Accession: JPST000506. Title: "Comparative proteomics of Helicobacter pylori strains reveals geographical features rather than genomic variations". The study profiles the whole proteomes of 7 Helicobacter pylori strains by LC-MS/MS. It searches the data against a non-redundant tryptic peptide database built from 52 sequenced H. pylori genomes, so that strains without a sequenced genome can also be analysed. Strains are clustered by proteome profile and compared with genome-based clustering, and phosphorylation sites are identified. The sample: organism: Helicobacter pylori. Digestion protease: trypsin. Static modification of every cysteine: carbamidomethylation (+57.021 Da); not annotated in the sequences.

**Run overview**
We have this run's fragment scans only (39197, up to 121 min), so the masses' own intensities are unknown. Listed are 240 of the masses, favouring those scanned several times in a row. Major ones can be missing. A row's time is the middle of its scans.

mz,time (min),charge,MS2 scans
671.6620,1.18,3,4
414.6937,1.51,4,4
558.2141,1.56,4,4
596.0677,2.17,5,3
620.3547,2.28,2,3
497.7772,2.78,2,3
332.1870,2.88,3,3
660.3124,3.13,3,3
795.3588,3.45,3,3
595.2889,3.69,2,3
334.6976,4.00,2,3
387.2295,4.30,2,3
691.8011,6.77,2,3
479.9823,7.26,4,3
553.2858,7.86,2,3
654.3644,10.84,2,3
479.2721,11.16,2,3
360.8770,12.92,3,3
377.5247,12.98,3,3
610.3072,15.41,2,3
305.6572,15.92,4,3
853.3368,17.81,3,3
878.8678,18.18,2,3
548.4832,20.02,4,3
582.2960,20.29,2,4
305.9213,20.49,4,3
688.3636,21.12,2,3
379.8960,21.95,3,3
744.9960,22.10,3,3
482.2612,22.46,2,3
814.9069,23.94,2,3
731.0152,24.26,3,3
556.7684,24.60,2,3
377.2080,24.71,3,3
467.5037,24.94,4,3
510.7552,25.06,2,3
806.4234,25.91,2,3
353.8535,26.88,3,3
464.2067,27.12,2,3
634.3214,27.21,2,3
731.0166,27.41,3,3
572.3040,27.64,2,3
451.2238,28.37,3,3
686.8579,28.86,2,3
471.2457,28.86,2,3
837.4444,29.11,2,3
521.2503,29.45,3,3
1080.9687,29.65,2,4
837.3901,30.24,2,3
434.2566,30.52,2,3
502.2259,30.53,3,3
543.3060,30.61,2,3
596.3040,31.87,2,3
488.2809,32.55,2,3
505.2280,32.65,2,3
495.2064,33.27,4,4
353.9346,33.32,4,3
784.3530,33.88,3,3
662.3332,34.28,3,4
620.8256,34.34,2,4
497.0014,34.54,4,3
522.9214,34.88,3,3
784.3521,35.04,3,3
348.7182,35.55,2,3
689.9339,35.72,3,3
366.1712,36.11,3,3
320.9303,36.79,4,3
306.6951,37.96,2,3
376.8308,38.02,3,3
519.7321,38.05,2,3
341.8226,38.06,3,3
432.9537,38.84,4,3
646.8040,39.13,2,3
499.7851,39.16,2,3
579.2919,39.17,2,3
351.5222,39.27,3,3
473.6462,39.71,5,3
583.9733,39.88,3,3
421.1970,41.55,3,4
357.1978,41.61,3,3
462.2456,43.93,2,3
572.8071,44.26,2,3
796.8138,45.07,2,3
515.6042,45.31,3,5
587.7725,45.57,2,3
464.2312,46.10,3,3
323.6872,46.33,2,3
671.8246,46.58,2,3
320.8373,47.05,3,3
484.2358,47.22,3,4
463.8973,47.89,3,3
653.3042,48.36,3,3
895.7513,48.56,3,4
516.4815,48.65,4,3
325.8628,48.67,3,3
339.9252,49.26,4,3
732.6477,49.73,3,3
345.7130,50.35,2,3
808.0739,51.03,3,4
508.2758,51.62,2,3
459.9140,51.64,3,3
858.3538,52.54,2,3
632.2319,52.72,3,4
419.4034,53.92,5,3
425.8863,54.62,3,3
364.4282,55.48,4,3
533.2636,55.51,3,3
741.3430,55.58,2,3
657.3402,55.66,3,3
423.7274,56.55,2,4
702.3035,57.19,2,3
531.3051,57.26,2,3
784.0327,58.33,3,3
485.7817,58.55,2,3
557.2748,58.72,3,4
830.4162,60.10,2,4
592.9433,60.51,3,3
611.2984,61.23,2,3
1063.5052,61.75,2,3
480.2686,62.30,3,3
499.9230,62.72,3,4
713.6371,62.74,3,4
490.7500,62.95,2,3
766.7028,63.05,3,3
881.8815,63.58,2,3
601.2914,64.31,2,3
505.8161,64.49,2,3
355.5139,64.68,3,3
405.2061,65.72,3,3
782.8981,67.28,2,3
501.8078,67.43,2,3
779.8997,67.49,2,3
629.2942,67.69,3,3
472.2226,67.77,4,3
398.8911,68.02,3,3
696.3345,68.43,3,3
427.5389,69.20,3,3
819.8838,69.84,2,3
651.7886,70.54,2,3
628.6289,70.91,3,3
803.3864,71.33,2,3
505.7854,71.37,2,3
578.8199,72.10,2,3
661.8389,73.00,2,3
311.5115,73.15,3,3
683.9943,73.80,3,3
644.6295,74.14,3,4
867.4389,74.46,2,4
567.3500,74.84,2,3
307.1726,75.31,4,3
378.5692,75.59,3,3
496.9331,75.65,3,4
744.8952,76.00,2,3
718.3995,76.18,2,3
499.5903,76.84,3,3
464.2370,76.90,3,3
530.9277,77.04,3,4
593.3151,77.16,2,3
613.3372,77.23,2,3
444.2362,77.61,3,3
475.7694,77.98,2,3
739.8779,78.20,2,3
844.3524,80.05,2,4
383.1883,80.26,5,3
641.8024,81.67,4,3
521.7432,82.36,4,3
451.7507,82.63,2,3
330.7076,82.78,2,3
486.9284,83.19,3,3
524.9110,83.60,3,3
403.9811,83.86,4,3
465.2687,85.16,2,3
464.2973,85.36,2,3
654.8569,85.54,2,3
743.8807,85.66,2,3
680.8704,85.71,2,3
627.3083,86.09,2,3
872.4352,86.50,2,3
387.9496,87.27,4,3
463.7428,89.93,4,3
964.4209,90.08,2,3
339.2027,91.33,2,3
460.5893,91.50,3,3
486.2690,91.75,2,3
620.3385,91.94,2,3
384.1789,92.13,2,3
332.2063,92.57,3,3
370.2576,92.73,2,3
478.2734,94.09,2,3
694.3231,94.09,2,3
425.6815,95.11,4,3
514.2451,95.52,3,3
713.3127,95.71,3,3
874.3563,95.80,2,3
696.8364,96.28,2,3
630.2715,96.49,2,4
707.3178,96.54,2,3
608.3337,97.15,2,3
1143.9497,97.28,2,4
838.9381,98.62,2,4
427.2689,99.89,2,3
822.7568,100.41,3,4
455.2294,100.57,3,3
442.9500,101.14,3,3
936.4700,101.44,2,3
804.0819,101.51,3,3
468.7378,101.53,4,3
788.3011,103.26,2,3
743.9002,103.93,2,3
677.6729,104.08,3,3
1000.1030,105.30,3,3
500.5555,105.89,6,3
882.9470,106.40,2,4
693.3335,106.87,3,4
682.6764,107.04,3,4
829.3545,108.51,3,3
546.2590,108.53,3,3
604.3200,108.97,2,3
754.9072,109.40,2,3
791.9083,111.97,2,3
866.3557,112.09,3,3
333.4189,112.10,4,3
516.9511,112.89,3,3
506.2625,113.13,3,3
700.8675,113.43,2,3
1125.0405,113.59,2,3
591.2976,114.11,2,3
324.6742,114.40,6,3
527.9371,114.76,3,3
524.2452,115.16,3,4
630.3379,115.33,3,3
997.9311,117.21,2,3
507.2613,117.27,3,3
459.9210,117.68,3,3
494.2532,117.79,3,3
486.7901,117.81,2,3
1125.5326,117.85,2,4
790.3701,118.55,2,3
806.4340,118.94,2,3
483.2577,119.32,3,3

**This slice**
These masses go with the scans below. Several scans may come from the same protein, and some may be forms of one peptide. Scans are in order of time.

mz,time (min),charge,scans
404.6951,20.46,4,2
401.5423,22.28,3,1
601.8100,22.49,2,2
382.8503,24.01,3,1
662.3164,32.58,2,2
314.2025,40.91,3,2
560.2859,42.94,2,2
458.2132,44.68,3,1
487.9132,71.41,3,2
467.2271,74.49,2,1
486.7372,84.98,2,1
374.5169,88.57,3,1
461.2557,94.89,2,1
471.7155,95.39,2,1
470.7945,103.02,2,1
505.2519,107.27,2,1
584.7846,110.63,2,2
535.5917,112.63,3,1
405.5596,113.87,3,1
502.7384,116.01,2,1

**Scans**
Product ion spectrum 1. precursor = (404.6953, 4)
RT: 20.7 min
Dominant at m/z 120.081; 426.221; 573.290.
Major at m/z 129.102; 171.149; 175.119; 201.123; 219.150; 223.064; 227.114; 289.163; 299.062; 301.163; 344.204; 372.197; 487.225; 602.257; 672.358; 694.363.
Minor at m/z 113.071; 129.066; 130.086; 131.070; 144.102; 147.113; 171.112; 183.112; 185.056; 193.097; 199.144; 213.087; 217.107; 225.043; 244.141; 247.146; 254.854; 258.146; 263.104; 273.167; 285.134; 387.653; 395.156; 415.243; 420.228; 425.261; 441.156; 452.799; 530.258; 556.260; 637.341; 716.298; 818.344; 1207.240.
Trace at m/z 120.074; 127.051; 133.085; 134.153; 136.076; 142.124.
Best match: SRGADDNEVVFHNR [confident, 99%]
Protein: Adenylate kinase (adk, A0A439BQM5)
Identified fragments:
  120.081 imm(F)
  129.066 internal GA
  171.149 internal VV-CO
  175.119 y1
  199.144 internal VV
  219.150 internal VF-CO
  227.114 b2-NH3
  244.141 b2
  247.146 internal VF
  273.167 a3
  285.134 internal FH
  289.163 y2
  301.163 b3
  344.204 a4
  372.197 b4
  426.221 y3
  487.225 b5
  556.260 y4-NH3
  573.290 y4
  602.257 b6
  672.358 y5
  716.298 b7

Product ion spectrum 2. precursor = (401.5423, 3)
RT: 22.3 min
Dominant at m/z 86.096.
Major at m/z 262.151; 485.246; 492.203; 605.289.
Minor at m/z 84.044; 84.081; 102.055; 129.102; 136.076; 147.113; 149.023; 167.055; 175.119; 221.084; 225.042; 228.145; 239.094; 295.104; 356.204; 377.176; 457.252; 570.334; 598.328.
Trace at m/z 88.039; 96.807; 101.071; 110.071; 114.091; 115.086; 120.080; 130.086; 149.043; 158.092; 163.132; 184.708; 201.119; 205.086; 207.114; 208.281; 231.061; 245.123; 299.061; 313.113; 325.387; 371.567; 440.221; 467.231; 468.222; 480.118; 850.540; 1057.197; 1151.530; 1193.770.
Best match: RAQELLDDSR [confident, 99%]
Protein: Probable L-asparaginase (ECC12_03450, A0A438PV41)
Identified fragments:
  84.044 imm(E-H2O)
  86.096 imm(L/I)
  88.039 imm(D)
  101.071 imm(Q)
  102.055 imm(E)
  158.092 y1-NH3
  175.119 y1
  228.145 b2
  231.061 internal DD
  245.123 y2-NH3
  262.151 y2
  356.204 b3
  377.176 y3
  457.252 a4
  467.231 b4-H2O
  468.222 b4-NH3
  485.246 b4
  492.203 y4
  570.334 a5
  598.328 b5
  605.289 y5

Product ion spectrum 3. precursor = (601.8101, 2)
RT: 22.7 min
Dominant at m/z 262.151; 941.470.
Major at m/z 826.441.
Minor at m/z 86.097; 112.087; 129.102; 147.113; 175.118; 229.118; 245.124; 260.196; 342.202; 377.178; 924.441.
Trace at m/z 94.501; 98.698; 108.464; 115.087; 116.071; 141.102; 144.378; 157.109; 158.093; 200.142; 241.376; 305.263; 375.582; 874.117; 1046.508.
Same neutral mass as scan 2, in a different charge state and at about the same time. The peaks in common include scan 2's y1, y2 and y3.
Best match: RAQELLDDSR [fairly confident, 90%]
Protein: Probable L-asparaginase (ECC12_03450, A0A438PV41)
Identified fragments:
  86.097 imm(L/I)
  112.087 imm(R-NH3)
  157.109 y1-H2O
  158.093 y1-NH3
  175.118 y1
  229.118 internal LD
  245.124 y2-NH3
  262.151 y2
  342.202 internal LLD
  377.178 y3
  826.441 b7
  924.441 b8-NH3
  941.470 b8
  1046.508 y9

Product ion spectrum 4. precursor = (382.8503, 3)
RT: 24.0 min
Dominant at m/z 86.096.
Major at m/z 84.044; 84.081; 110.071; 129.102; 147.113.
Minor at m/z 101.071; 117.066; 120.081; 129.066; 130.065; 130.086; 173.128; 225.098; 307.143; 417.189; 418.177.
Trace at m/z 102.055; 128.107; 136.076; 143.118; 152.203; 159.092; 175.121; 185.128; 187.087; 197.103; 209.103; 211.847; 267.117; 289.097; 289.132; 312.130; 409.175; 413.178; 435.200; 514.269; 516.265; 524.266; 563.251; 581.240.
Best match: TSHSWIQCK [confident, 98%]
Protein: D,D-heptose 1,7-bisphosphate phosphatase (gmhB, A0AAE7P8M9)
Identified fragments:
  84.044 imm(Q-NH3)
  84.081 imm(K-NH3)
  86.096 imm(L/I)
  101.071 imm(Q)
  110.071 imm(H)
  129.102 y1-H2O
  130.086 y1-NH3
  147.113 y1
  159.092 imm(W)
  197.103 internal SH-CO
  225.098 internal SH
  289.097 internal QC
  289.132 y2-H2O
  307.143 y2
  312.130 internal SHS
  413.178 b4
  417.189 y3-H2O
  418.177 y3-NH3
  435.200 y3
  581.240 b5-H2O

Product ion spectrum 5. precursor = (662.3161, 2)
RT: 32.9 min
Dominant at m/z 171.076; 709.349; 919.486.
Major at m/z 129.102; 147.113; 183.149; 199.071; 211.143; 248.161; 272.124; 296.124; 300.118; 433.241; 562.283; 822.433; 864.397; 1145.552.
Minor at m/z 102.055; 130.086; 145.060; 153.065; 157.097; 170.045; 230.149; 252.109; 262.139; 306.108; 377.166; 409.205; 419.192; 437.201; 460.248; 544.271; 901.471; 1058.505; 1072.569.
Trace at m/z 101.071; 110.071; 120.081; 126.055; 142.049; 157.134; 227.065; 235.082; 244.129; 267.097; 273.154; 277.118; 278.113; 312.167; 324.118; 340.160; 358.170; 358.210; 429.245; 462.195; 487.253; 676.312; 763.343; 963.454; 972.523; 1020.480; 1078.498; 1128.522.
Best match: VGSGGVTSGEIDDK with an M+3 precursor [fairly confident, 90%]
Protein: Probable L-asparaginase (ECC12_03450, A0A438PV41)
Identified fragments:
  102.055 imm(E)
  129.102 a2
  130.086 y1-NH3
  147.113 y1
  157.097 b2
  244.129 b3
  262.139 y2
  340.160 b5-H2O
  358.170 b5
  377.166 y3
  676.312 y6
  763.343 y7
  864.397 y8
  963.454 y9
  1020.480 y10

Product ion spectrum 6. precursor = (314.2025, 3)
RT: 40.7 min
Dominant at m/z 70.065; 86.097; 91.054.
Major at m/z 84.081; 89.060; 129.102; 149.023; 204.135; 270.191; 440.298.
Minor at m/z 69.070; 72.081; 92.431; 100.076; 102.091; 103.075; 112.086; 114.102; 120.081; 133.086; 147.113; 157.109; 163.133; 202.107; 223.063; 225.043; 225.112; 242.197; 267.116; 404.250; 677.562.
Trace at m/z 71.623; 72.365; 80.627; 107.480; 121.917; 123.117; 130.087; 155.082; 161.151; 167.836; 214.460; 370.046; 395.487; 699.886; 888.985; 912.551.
Best match: RIIGPSLGK [confident, 98%]
Protein: Protein translocase subunit SecD (secD, O26074)
Identified fragments:
  70.065 imm(P)
  84.081 imm(K-NH3)
  86.097 imm(L/I)
  112.086 imm(R-NH3)
  129.102 y1-H2O
  130.087 y1-NH3
  147.113 y1
  155.082 internal GP
  204.135 y2
  242.197 a2
  270.191 b2
  404.250 y4
  440.298 b4

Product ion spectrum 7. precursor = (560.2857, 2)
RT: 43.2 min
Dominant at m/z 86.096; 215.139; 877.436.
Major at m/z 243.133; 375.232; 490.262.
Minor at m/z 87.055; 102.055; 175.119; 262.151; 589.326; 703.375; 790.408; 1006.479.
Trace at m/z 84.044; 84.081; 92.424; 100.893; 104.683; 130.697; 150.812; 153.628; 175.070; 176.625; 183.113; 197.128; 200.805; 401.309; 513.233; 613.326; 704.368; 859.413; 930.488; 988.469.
Best match: LESSNVDLSR [confident, 99%]
Protein: Flagellar hook protein FlgE (flgE, P50610)
Identified fragments:
  84.044 imm(E-H2O)
  86.096 imm(L/I)
  87.055 imm(N)
  102.055 imm(E)
  175.070 internal SS
  175.119 y1
  215.139 a2
  243.133 b2
  262.151 y2
  375.232 y3
  490.262 y4
  513.233 b5-H2O
  589.326 y5
  703.375 y6
  790.408 y7
  877.436 y8
  988.469 y9-H2O
  1006.479 y9

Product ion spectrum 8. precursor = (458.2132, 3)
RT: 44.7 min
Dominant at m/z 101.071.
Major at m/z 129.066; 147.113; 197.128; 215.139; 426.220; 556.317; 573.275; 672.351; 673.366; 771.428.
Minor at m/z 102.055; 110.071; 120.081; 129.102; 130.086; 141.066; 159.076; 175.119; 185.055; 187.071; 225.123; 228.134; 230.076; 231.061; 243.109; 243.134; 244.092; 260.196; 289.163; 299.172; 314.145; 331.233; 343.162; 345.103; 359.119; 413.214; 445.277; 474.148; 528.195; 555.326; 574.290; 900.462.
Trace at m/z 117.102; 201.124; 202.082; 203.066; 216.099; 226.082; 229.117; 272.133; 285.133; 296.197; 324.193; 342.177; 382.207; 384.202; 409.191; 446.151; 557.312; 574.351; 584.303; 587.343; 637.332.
Against scan 1, this peptide measures about 243.13 Da lighter. The peaks in common include scan 1's y1, y2, y3 and y5. Shifted by that mass: that scan's b4 to 129.066 (b2 here), b5 to 244.092 (b3 here), b6 to 359.119 (b4 here).
Best match: GADDNEVVFHNR [confident, 99%]
Protein: Adenylate kinase (adk, A0A439BQM5)
Identified fragments:
  101.071 a2
  102.055 imm(E)
  110.071 imm(H)
  120.081 imm(F)
  129.066 b2
  159.076 internal AD-CO
  175.119 y1
  187.071 internal AD
  201.124 internal EV-CO
  202.082 internal DN-CO
  203.066 internal DD-CO
  216.099 a3
  226.082 b3-H2O
  229.117 internal EV
  230.076 internal DN
  231.061 internal DD
  244.092 b3
  272.133 y2-NH3
  285.133 internal FH
  289.163 y2
  343.162 internal NEV
  345.103 internal DDN
  359.119 b4
  384.202 internal VFH
  409.191 y3-NH3
  426.220 y3
  474.148 internal DDNE
  672.351 y5
  771.428 y6
  900.462 y7

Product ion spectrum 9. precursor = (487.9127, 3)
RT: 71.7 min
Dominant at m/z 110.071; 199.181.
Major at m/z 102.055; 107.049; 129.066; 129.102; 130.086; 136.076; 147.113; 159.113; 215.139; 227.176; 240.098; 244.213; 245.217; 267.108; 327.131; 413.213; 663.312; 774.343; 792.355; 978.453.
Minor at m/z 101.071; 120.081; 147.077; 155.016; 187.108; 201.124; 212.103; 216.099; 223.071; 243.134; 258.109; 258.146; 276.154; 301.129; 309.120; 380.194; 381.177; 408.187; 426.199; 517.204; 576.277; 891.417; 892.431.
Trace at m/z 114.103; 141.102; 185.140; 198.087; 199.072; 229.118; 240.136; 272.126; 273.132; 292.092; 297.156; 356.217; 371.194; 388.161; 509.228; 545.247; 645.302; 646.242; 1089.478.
Best match: LLEQSVESYHEK [confident, 99%]
Protein: Fructose-1,6-bisphosphatase class 1 (fbp, A0A0L0Q431)
Identified fragments:
  101.071 imm(Q)
  102.055 imm(E)
  110.071 imm(H)
  129.102 y1-H2O
  130.086 y1-NH3
  136.076 imm(Y)
  147.113 y1
  159.113 internal SV-CO
  187.108 internal SV
  198.087 internal QS-H2O
  199.181 a2
  201.124 internal VE-CO
  215.139 internal LE-CO
  216.099 internal QS
  227.176 b2
  229.118 internal VE
  240.098 internal EQ-H2O
  243.134 internal LE
  258.109 internal EQ
  258.146 y2-H2O
  267.108 internal HE
  273.132 internal YH-CO
  276.154 y2
  301.129 internal YH
  356.217 b3
  371.194 internal LEQ
  388.161 y6-NH3^2
  413.213 y3
  517.204 internal ESYH
  545.247 y9-NH3^2
  576.277 y4
  645.302 y5-H2O
  663.312 y5
  774.343 y6-H2O
  792.355 y6
  891.417 y7
  978.453 y8
  1089.478 y9-NH3

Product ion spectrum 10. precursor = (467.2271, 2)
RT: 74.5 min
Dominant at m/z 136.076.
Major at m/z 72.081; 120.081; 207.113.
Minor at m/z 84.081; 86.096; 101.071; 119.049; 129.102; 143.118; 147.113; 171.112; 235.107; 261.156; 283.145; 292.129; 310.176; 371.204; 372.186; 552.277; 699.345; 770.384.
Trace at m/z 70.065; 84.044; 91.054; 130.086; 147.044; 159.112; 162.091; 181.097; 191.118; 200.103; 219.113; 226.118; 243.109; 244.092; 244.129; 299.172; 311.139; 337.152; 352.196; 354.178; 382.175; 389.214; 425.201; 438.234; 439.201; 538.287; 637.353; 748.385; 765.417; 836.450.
Best match: YAFYQNK [confident, 99%]
Protein: a variant or close relative of Fructose-1,6-bisphosphatase class 1 (fbp, A0A0L0Q431)
Identified fragments:
  84.044 imm(Q-NH3)
  84.081 imm(K-NH3)
  101.071 imm(Q)
  120.081 imm(F)
  129.102 y1-H2O
  130.086 y1-NH3
  136.076 imm(Y)
  147.113 y1
  191.118 internal AF-CO
  207.113 a2
  219.113 internal AF
  235.107 b2
  243.109 internal QN
  244.129 y2-NH3
  261.156 y2
  283.145 internal FY-CO
  292.129 internal YQ
  311.139 internal FY
  354.178 a3
  371.204 y3-H2O
  372.186 y3-NH3
  382.175 b3
  389.214 y3
  552.277 y4
  699.345 y5
  770.384 y6

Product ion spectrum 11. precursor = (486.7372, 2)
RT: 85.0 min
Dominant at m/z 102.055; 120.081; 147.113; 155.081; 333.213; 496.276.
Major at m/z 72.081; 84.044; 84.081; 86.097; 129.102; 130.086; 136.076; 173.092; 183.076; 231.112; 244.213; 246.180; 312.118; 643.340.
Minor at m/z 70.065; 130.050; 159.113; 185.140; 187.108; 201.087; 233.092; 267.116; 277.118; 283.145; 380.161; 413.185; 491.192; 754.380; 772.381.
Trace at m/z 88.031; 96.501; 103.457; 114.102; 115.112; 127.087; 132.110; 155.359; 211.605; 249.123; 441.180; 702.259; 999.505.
Best match: EAEFYSVK [confident, 99%]
Protein: a variant or close relative of Protein translocase subunit SecD (secD, O26074)
Identified fragments:
  72.081 imm(V)
  84.044 imm(E-H2O)
  84.081 imm(K-NH3)
  102.055 a1
  120.081 imm(F)
  129.102 y1-H2O
  130.086 y1-NH3
  136.076 imm(Y)
  147.113 y1
  159.113 internal SV-CO
  173.092 a2
  183.076 b2-H2O
  187.108 internal SV
  201.087 b2
  246.180 y2
  249.123 internal EF-CO
  277.118 internal EF
  312.118 b3-H2O
  333.213 y3
  496.276 y4
  643.340 y5
  754.380 y6-H2O
  772.381 y6

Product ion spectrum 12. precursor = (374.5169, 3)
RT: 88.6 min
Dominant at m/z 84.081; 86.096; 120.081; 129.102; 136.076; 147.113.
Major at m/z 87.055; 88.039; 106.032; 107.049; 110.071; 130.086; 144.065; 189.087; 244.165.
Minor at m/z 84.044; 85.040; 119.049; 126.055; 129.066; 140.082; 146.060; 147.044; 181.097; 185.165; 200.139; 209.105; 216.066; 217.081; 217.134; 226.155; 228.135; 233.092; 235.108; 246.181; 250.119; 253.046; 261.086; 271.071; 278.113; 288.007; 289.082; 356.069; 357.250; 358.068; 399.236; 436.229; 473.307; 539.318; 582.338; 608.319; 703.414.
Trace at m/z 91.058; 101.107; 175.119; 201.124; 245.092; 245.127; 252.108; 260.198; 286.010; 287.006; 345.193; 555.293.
Best match: NYDFNHALK [tentative, 40%]
Protein: Chorismate synthase (aroC, P56122), if the peptide is right
Identified fragments:
  84.081 imm(K-NH3)
  86.096 imm(L/I)
  87.055 a1
  88.039 imm(D)
  101.107 imm(K)
  110.071 imm(H)
  120.081 imm(F)
  129.102 y1-H2O
  130.086 y1-NH3
  136.076 imm(Y)
  147.113 y1
  209.105 internal HA
  250.119 a2
  252.108 internal NH
  260.198 y2
  261.086 b2-NH3
  278.113 b2
  436.229 internal NHAL
  582.338 y5

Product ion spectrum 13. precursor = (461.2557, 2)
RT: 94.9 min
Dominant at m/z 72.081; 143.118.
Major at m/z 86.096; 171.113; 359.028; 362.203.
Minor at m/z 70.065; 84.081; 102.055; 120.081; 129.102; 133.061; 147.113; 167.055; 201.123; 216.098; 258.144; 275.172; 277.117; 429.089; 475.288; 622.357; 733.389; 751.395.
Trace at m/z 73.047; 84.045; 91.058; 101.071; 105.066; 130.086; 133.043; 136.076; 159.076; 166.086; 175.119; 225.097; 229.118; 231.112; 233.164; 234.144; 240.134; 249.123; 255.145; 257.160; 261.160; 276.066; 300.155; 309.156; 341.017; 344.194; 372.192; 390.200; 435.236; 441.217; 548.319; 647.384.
Best match: AVEFLSQK [confident, 99%]
Protein: Carbon-nitrogen hydrolase family protein (RGC53_01745, A0AAW8XDX6)
Identified fragments:
  72.081 imm(V)
  84.045 imm(E-H2O)
  84.081 imm(K-NH3)
  86.096 imm(L/I)
  101.071 imm(Q)
  102.055 imm(E)
  120.081 imm(F)
  129.102 y1-H2O
  130.086 y1-NH3
  143.118 a2
  147.113 y1
  171.113 b2
  201.123 internal LS
  216.098 internal SQ
  229.118 internal VE
  233.164 internal FL-CO
  249.123 internal EF-CO
  257.160 y2-H2O
  258.144 y2-NH3
  261.160 internal FL
  275.172 y2
  277.117 internal EF
  300.155 b3
  344.194 y3-H2O
  362.203 y3
  372.192 internal EFL-H2O
  390.200 internal EFL
  475.288 y4
  622.357 y5
  733.389 y6-H2O
  751.395 y6

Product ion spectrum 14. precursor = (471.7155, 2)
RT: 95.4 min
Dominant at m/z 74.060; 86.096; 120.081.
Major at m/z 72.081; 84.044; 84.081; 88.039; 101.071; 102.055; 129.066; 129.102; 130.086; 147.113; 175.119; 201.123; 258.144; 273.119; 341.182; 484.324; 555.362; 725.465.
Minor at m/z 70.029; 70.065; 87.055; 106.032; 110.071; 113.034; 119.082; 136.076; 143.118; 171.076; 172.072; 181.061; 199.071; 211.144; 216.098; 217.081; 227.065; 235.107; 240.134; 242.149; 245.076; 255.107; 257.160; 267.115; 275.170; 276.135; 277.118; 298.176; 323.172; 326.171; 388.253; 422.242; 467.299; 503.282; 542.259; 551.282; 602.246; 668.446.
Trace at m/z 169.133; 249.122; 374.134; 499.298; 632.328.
Best match: EDFEFQK [confident, 99%]
Protein: D,D-heptose 1,7-bisphosphate phosphatase (gmhB, A0AAE7P8M9)
Identified fragments:
  84.044 imm(E-H2O)
  84.081 imm(K-NH3)
  88.039 imm(D)
  101.071 imm(Q)
  102.055 a1
  120.081 imm(F)
  129.102 y1-H2O
  130.086 y1-NH3
  147.113 y1
  217.081 a2
  227.065 b2-H2O
  245.076 b2
  257.160 y2-H2O
  258.144 y2-NH3
  275.170 y2
  374.134 b3-H2O
  422.242 y3
  551.282 y4

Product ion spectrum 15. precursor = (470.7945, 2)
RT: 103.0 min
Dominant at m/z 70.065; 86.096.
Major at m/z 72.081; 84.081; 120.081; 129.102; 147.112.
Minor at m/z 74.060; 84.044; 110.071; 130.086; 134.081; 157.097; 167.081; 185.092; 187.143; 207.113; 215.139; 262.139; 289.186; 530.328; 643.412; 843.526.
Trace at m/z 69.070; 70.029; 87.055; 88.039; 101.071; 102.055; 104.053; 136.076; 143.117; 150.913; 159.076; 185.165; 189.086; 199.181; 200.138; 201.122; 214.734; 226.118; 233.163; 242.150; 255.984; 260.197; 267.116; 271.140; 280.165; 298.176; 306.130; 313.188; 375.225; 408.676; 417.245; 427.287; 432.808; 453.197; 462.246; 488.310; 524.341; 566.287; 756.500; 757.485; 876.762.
Best match: PSLILQAAK [confident, 99%]
Protein: D,D-heptose 1,7-bisphosphate phosphatase (gmhB, A0AAE7P8M9)
Identified fragments:
  70.065 imm(P)
  84.044 imm(Q-NH3)
  84.081 imm(K-NH3)
  86.096 imm(L/I)
  101.071 imm(Q)
  129.102 y1-H2O
  130.086 y1-NH3
  147.112 y1
  157.097 a2
  167.081 b2-H2O
  185.092 b2
  200.138 y2-H2O
  201.122 y2-NH3
  242.150 internal LQ
  271.140 internal QAA
  280.165 b3-H2O
  289.186 y3
  298.176 b3
  313.188 internal LQA
  417.245 y4
  427.287 internal SLIL
  524.341 b5
  530.328 y5
  643.412 y6
  756.500 y7
  843.526 y8

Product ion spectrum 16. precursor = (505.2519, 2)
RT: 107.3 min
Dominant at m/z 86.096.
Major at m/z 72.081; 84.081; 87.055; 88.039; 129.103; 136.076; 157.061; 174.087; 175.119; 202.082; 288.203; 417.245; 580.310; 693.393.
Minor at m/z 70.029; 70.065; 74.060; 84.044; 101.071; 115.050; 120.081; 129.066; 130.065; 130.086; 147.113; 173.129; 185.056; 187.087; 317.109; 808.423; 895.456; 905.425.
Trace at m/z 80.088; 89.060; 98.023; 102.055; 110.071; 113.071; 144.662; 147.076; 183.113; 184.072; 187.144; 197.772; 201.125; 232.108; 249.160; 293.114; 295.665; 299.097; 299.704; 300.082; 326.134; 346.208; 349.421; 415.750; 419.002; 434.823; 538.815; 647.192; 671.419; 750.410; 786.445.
Best match: NSDLYELR [tentative, 50%]; or NSDLYEIR [tentative, 50%]
Protein: Cytochrome c oxidase accessory protein CcoG (ccoG, A0AAW9KPD9)
Identified fragments (top candidate):
  84.044 imm(E-H2O)
  86.096 imm(L/I)
  87.055 a1
  88.039 imm(D)
  102.055 imm(E)
  136.076 imm(Y)
  174.087 a2
  175.119 y1
  184.072 b2-H2O
  185.056 b2-NH3
  202.082 b2
  288.203 y2
  293.114 internal YE
  299.097 b3-H2O
  300.082 b3-NH3
  317.109 b3
  417.245 y3
  580.310 y4
  693.393 y5
  808.423 y6
  895.456 y7

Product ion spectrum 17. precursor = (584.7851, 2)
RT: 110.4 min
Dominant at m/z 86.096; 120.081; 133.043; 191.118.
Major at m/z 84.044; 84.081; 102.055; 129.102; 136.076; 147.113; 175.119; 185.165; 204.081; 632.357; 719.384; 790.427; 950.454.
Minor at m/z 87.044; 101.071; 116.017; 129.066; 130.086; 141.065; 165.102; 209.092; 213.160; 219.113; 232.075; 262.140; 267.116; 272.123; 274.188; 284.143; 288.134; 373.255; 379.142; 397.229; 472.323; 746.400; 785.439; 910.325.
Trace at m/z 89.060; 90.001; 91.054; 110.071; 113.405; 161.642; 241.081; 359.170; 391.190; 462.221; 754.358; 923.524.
Best match: AFCASCVVVR [confident, 99%]
Protein: Carbon-nitrogen hydrolase family protein (RGC53_01745, A0AAW8XDX6)
Identified fragments:
  120.081 imm(F)
  133.043 imm(C(cam))
  175.119 y1
  191.118 a2
  219.113 b2
  274.188 y2
  373.255 y3
  379.142 b3
  472.323 y4
  632.357 y5
  719.384 y6
  790.427 y7
  950.454 y8

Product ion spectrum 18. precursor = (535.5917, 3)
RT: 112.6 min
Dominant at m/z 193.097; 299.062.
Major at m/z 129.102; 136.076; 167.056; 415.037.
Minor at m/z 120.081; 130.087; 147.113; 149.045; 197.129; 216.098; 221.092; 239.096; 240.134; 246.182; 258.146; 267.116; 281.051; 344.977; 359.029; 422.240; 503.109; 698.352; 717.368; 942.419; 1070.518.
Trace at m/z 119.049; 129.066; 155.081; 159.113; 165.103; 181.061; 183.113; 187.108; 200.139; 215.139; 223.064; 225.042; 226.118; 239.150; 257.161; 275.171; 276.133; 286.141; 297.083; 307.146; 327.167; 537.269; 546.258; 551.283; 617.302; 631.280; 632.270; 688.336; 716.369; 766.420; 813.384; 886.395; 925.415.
Against scan 14, the neutral mass is about 662.34 Da heavier. The peaks in common include scan 14's y1, y2, y3 and y4.
Best match: GYVSQKEDFEFQK [confident, 99%]
Protein: D,D-heptose 1,7-bisphosphate phosphatase (gmhB, A0AAE7P8M9)
Identified fragments:
  120.081 imm(F)
  129.102 y1-H2O
  130.087 y1-NH3
  136.076 imm(Y)
  147.113 y1
  193.097 a2
  221.092 b2
  257.161 y2-H2O
  258.146 y2-NH3
  275.171 y2
  422.240 y3
  551.283 y4
  698.352 y5
  813.384 y6
  942.419 y7
  1070.518 y8

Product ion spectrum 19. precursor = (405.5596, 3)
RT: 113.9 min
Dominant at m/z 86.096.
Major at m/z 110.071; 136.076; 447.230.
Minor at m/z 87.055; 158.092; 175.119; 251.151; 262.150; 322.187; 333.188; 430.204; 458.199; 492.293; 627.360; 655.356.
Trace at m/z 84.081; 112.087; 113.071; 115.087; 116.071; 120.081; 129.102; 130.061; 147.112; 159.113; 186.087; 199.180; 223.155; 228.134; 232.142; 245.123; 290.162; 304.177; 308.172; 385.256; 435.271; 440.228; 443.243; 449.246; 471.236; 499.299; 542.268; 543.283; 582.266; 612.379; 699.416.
Best match: AIHLGYINASR [confident, 99%]
Protein: Protein translocase subunit SecD (secD, O26074)
Identified fragments:
  86.096 imm(L/I)
  87.055 imm(N)
  110.071 imm(H)
  112.087 imm(R-NH3)
  136.076 imm(Y)
  158.092 y1-NH3
  175.119 y1
  186.087 internal NA
  223.155 internal IH-CO
  228.134 internal IN
  245.123 y2-NH3
  251.151 internal IH
  262.150 y2
  304.177 b3-H2O
  308.172 internal HLG
  322.187 b3
  333.188 y3
  430.204 y4-NH3
  435.271 b4
  447.230 y4
  471.236 internal HLGY
  492.293 b5
  543.283 y5-NH3
  627.360 a6
  655.356 b6

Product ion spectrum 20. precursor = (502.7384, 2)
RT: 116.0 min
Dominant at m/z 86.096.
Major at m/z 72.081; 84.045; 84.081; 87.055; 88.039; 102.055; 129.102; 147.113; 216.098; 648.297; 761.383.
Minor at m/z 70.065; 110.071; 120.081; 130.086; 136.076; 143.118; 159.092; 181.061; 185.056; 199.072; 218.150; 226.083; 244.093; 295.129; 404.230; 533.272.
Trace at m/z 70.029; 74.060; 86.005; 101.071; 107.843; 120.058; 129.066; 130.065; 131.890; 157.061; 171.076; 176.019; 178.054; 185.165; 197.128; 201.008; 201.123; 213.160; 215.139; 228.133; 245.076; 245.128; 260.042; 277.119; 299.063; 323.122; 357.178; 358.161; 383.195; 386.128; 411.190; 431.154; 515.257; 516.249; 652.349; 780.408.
Best match: NEIDEWAK [confident, 99%]
Protein: Carbon-nitrogen hydrolase family protein (RGC53_01745, A0AAW8XDX6)
Identified fragments:
  84.045 imm(E-H2O)
  84.081 imm(K-NH3)
  86.096 imm(L/I)
  87.055 a1
  88.039 imm(D)
  102.055 imm(E)
  129.102 y1-H2O
  130.086 y1-NH3
  147.113 y1
  159.092 imm(W)
  201.123 y2-NH3
  216.098 a2
  218.150 y2
  226.083 b2-H2O
  244.093 b2
  245.076 internal DE
  357.178 b3
  358.161 internal EID
  404.230 y3
  431.154 internal DEW
  515.257 y4-H2O
  516.249 y4-NH3
  533.272 y4
  648.297 y5
  761.383 y6

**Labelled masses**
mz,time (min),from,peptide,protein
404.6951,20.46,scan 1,SRGADDNEVVFHNR,adk
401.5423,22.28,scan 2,RAQELLDDSR,Probable L-asparaginase (A0A438PV41)
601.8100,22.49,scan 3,RAQELLDDSR,Probable L-asparaginase (A0A438PV41)
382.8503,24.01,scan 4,TSHSWIQCK,gmhB
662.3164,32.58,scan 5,VGSGGVTSGEIDDK with an M+3 precursor,Probable L-asparaginase (A0A438PV41)
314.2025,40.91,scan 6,RIIGPSLGK,secD
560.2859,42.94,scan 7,LESSNVDLSR,flgE
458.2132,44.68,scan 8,GADDNEVVFHNR,adk
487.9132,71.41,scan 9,LLEQSVESYHEK,fbp
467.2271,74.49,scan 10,YAFYQNK,a variant or close relative of fbp
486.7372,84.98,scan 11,EAEFYSVK,a variant or close relative of secD
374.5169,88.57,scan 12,NYDFNHALK (only a guess),"aroC, if the peptide is right"
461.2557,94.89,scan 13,AVEFLSQK,Carbon-nitrogen hydrolase family protein (A0AAW8XDX6)
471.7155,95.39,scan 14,EDFEFQK,gmhB
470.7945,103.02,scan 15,PSLILQAAK,gmhB
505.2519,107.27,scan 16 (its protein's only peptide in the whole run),NSDLYELR (I or L uncertain),ccoG (rests on one peptide)
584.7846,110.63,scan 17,AFCASCVVVR,Carbon-nitrogen hydrolase family protein (A0AAW8XDX6)
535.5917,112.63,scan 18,GYVSQKEDFEFQK,gmhB
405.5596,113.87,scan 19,AIHLGYINASR,secD
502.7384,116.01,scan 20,NEIDEWAK,Carbon-nitrogen hydrolase family protein (A0AAW8XDX6)

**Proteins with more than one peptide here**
- Scans 1 and 8: 2 peptides of Adenylate kinase (adk, A0A439BQM5). These scans cover residues 132-145 of its 191 residues.
- Scans 2, 3 and 5: 2 peptides of Probable L-asparaginase (ECC12_03450, A0A438PV41). These scans cover residues 94-103 and 298-311 of its 350 residues.
- Scans 4, 14, 15 and 18: 4 peptides of D,D-heptose 1,7-bisphosphate phosphatase (gmhB, A0AAE7P8M9). These scans cover residues 21-33, 108-116 and 156-164 of its 174 residues.
- Scans 6, 11 and 19: 3 peptides of Protein translocase subunit SecD (secD, O26074) or of its close relatives.
- Scans 9 and 10: 2 peptides of Fructose-1,6-bisphosphatase class 1 (fbp, A0A0L0Q431) or of its close relatives.
- Scans 13, 17 and 20: 3 peptides of Carbon-nitrogen hydrolase family protein (RGC53_01745, A0AAW8XDX6). These scans cover residues 58-65, 184-193 and 248-255 of its 265 residues.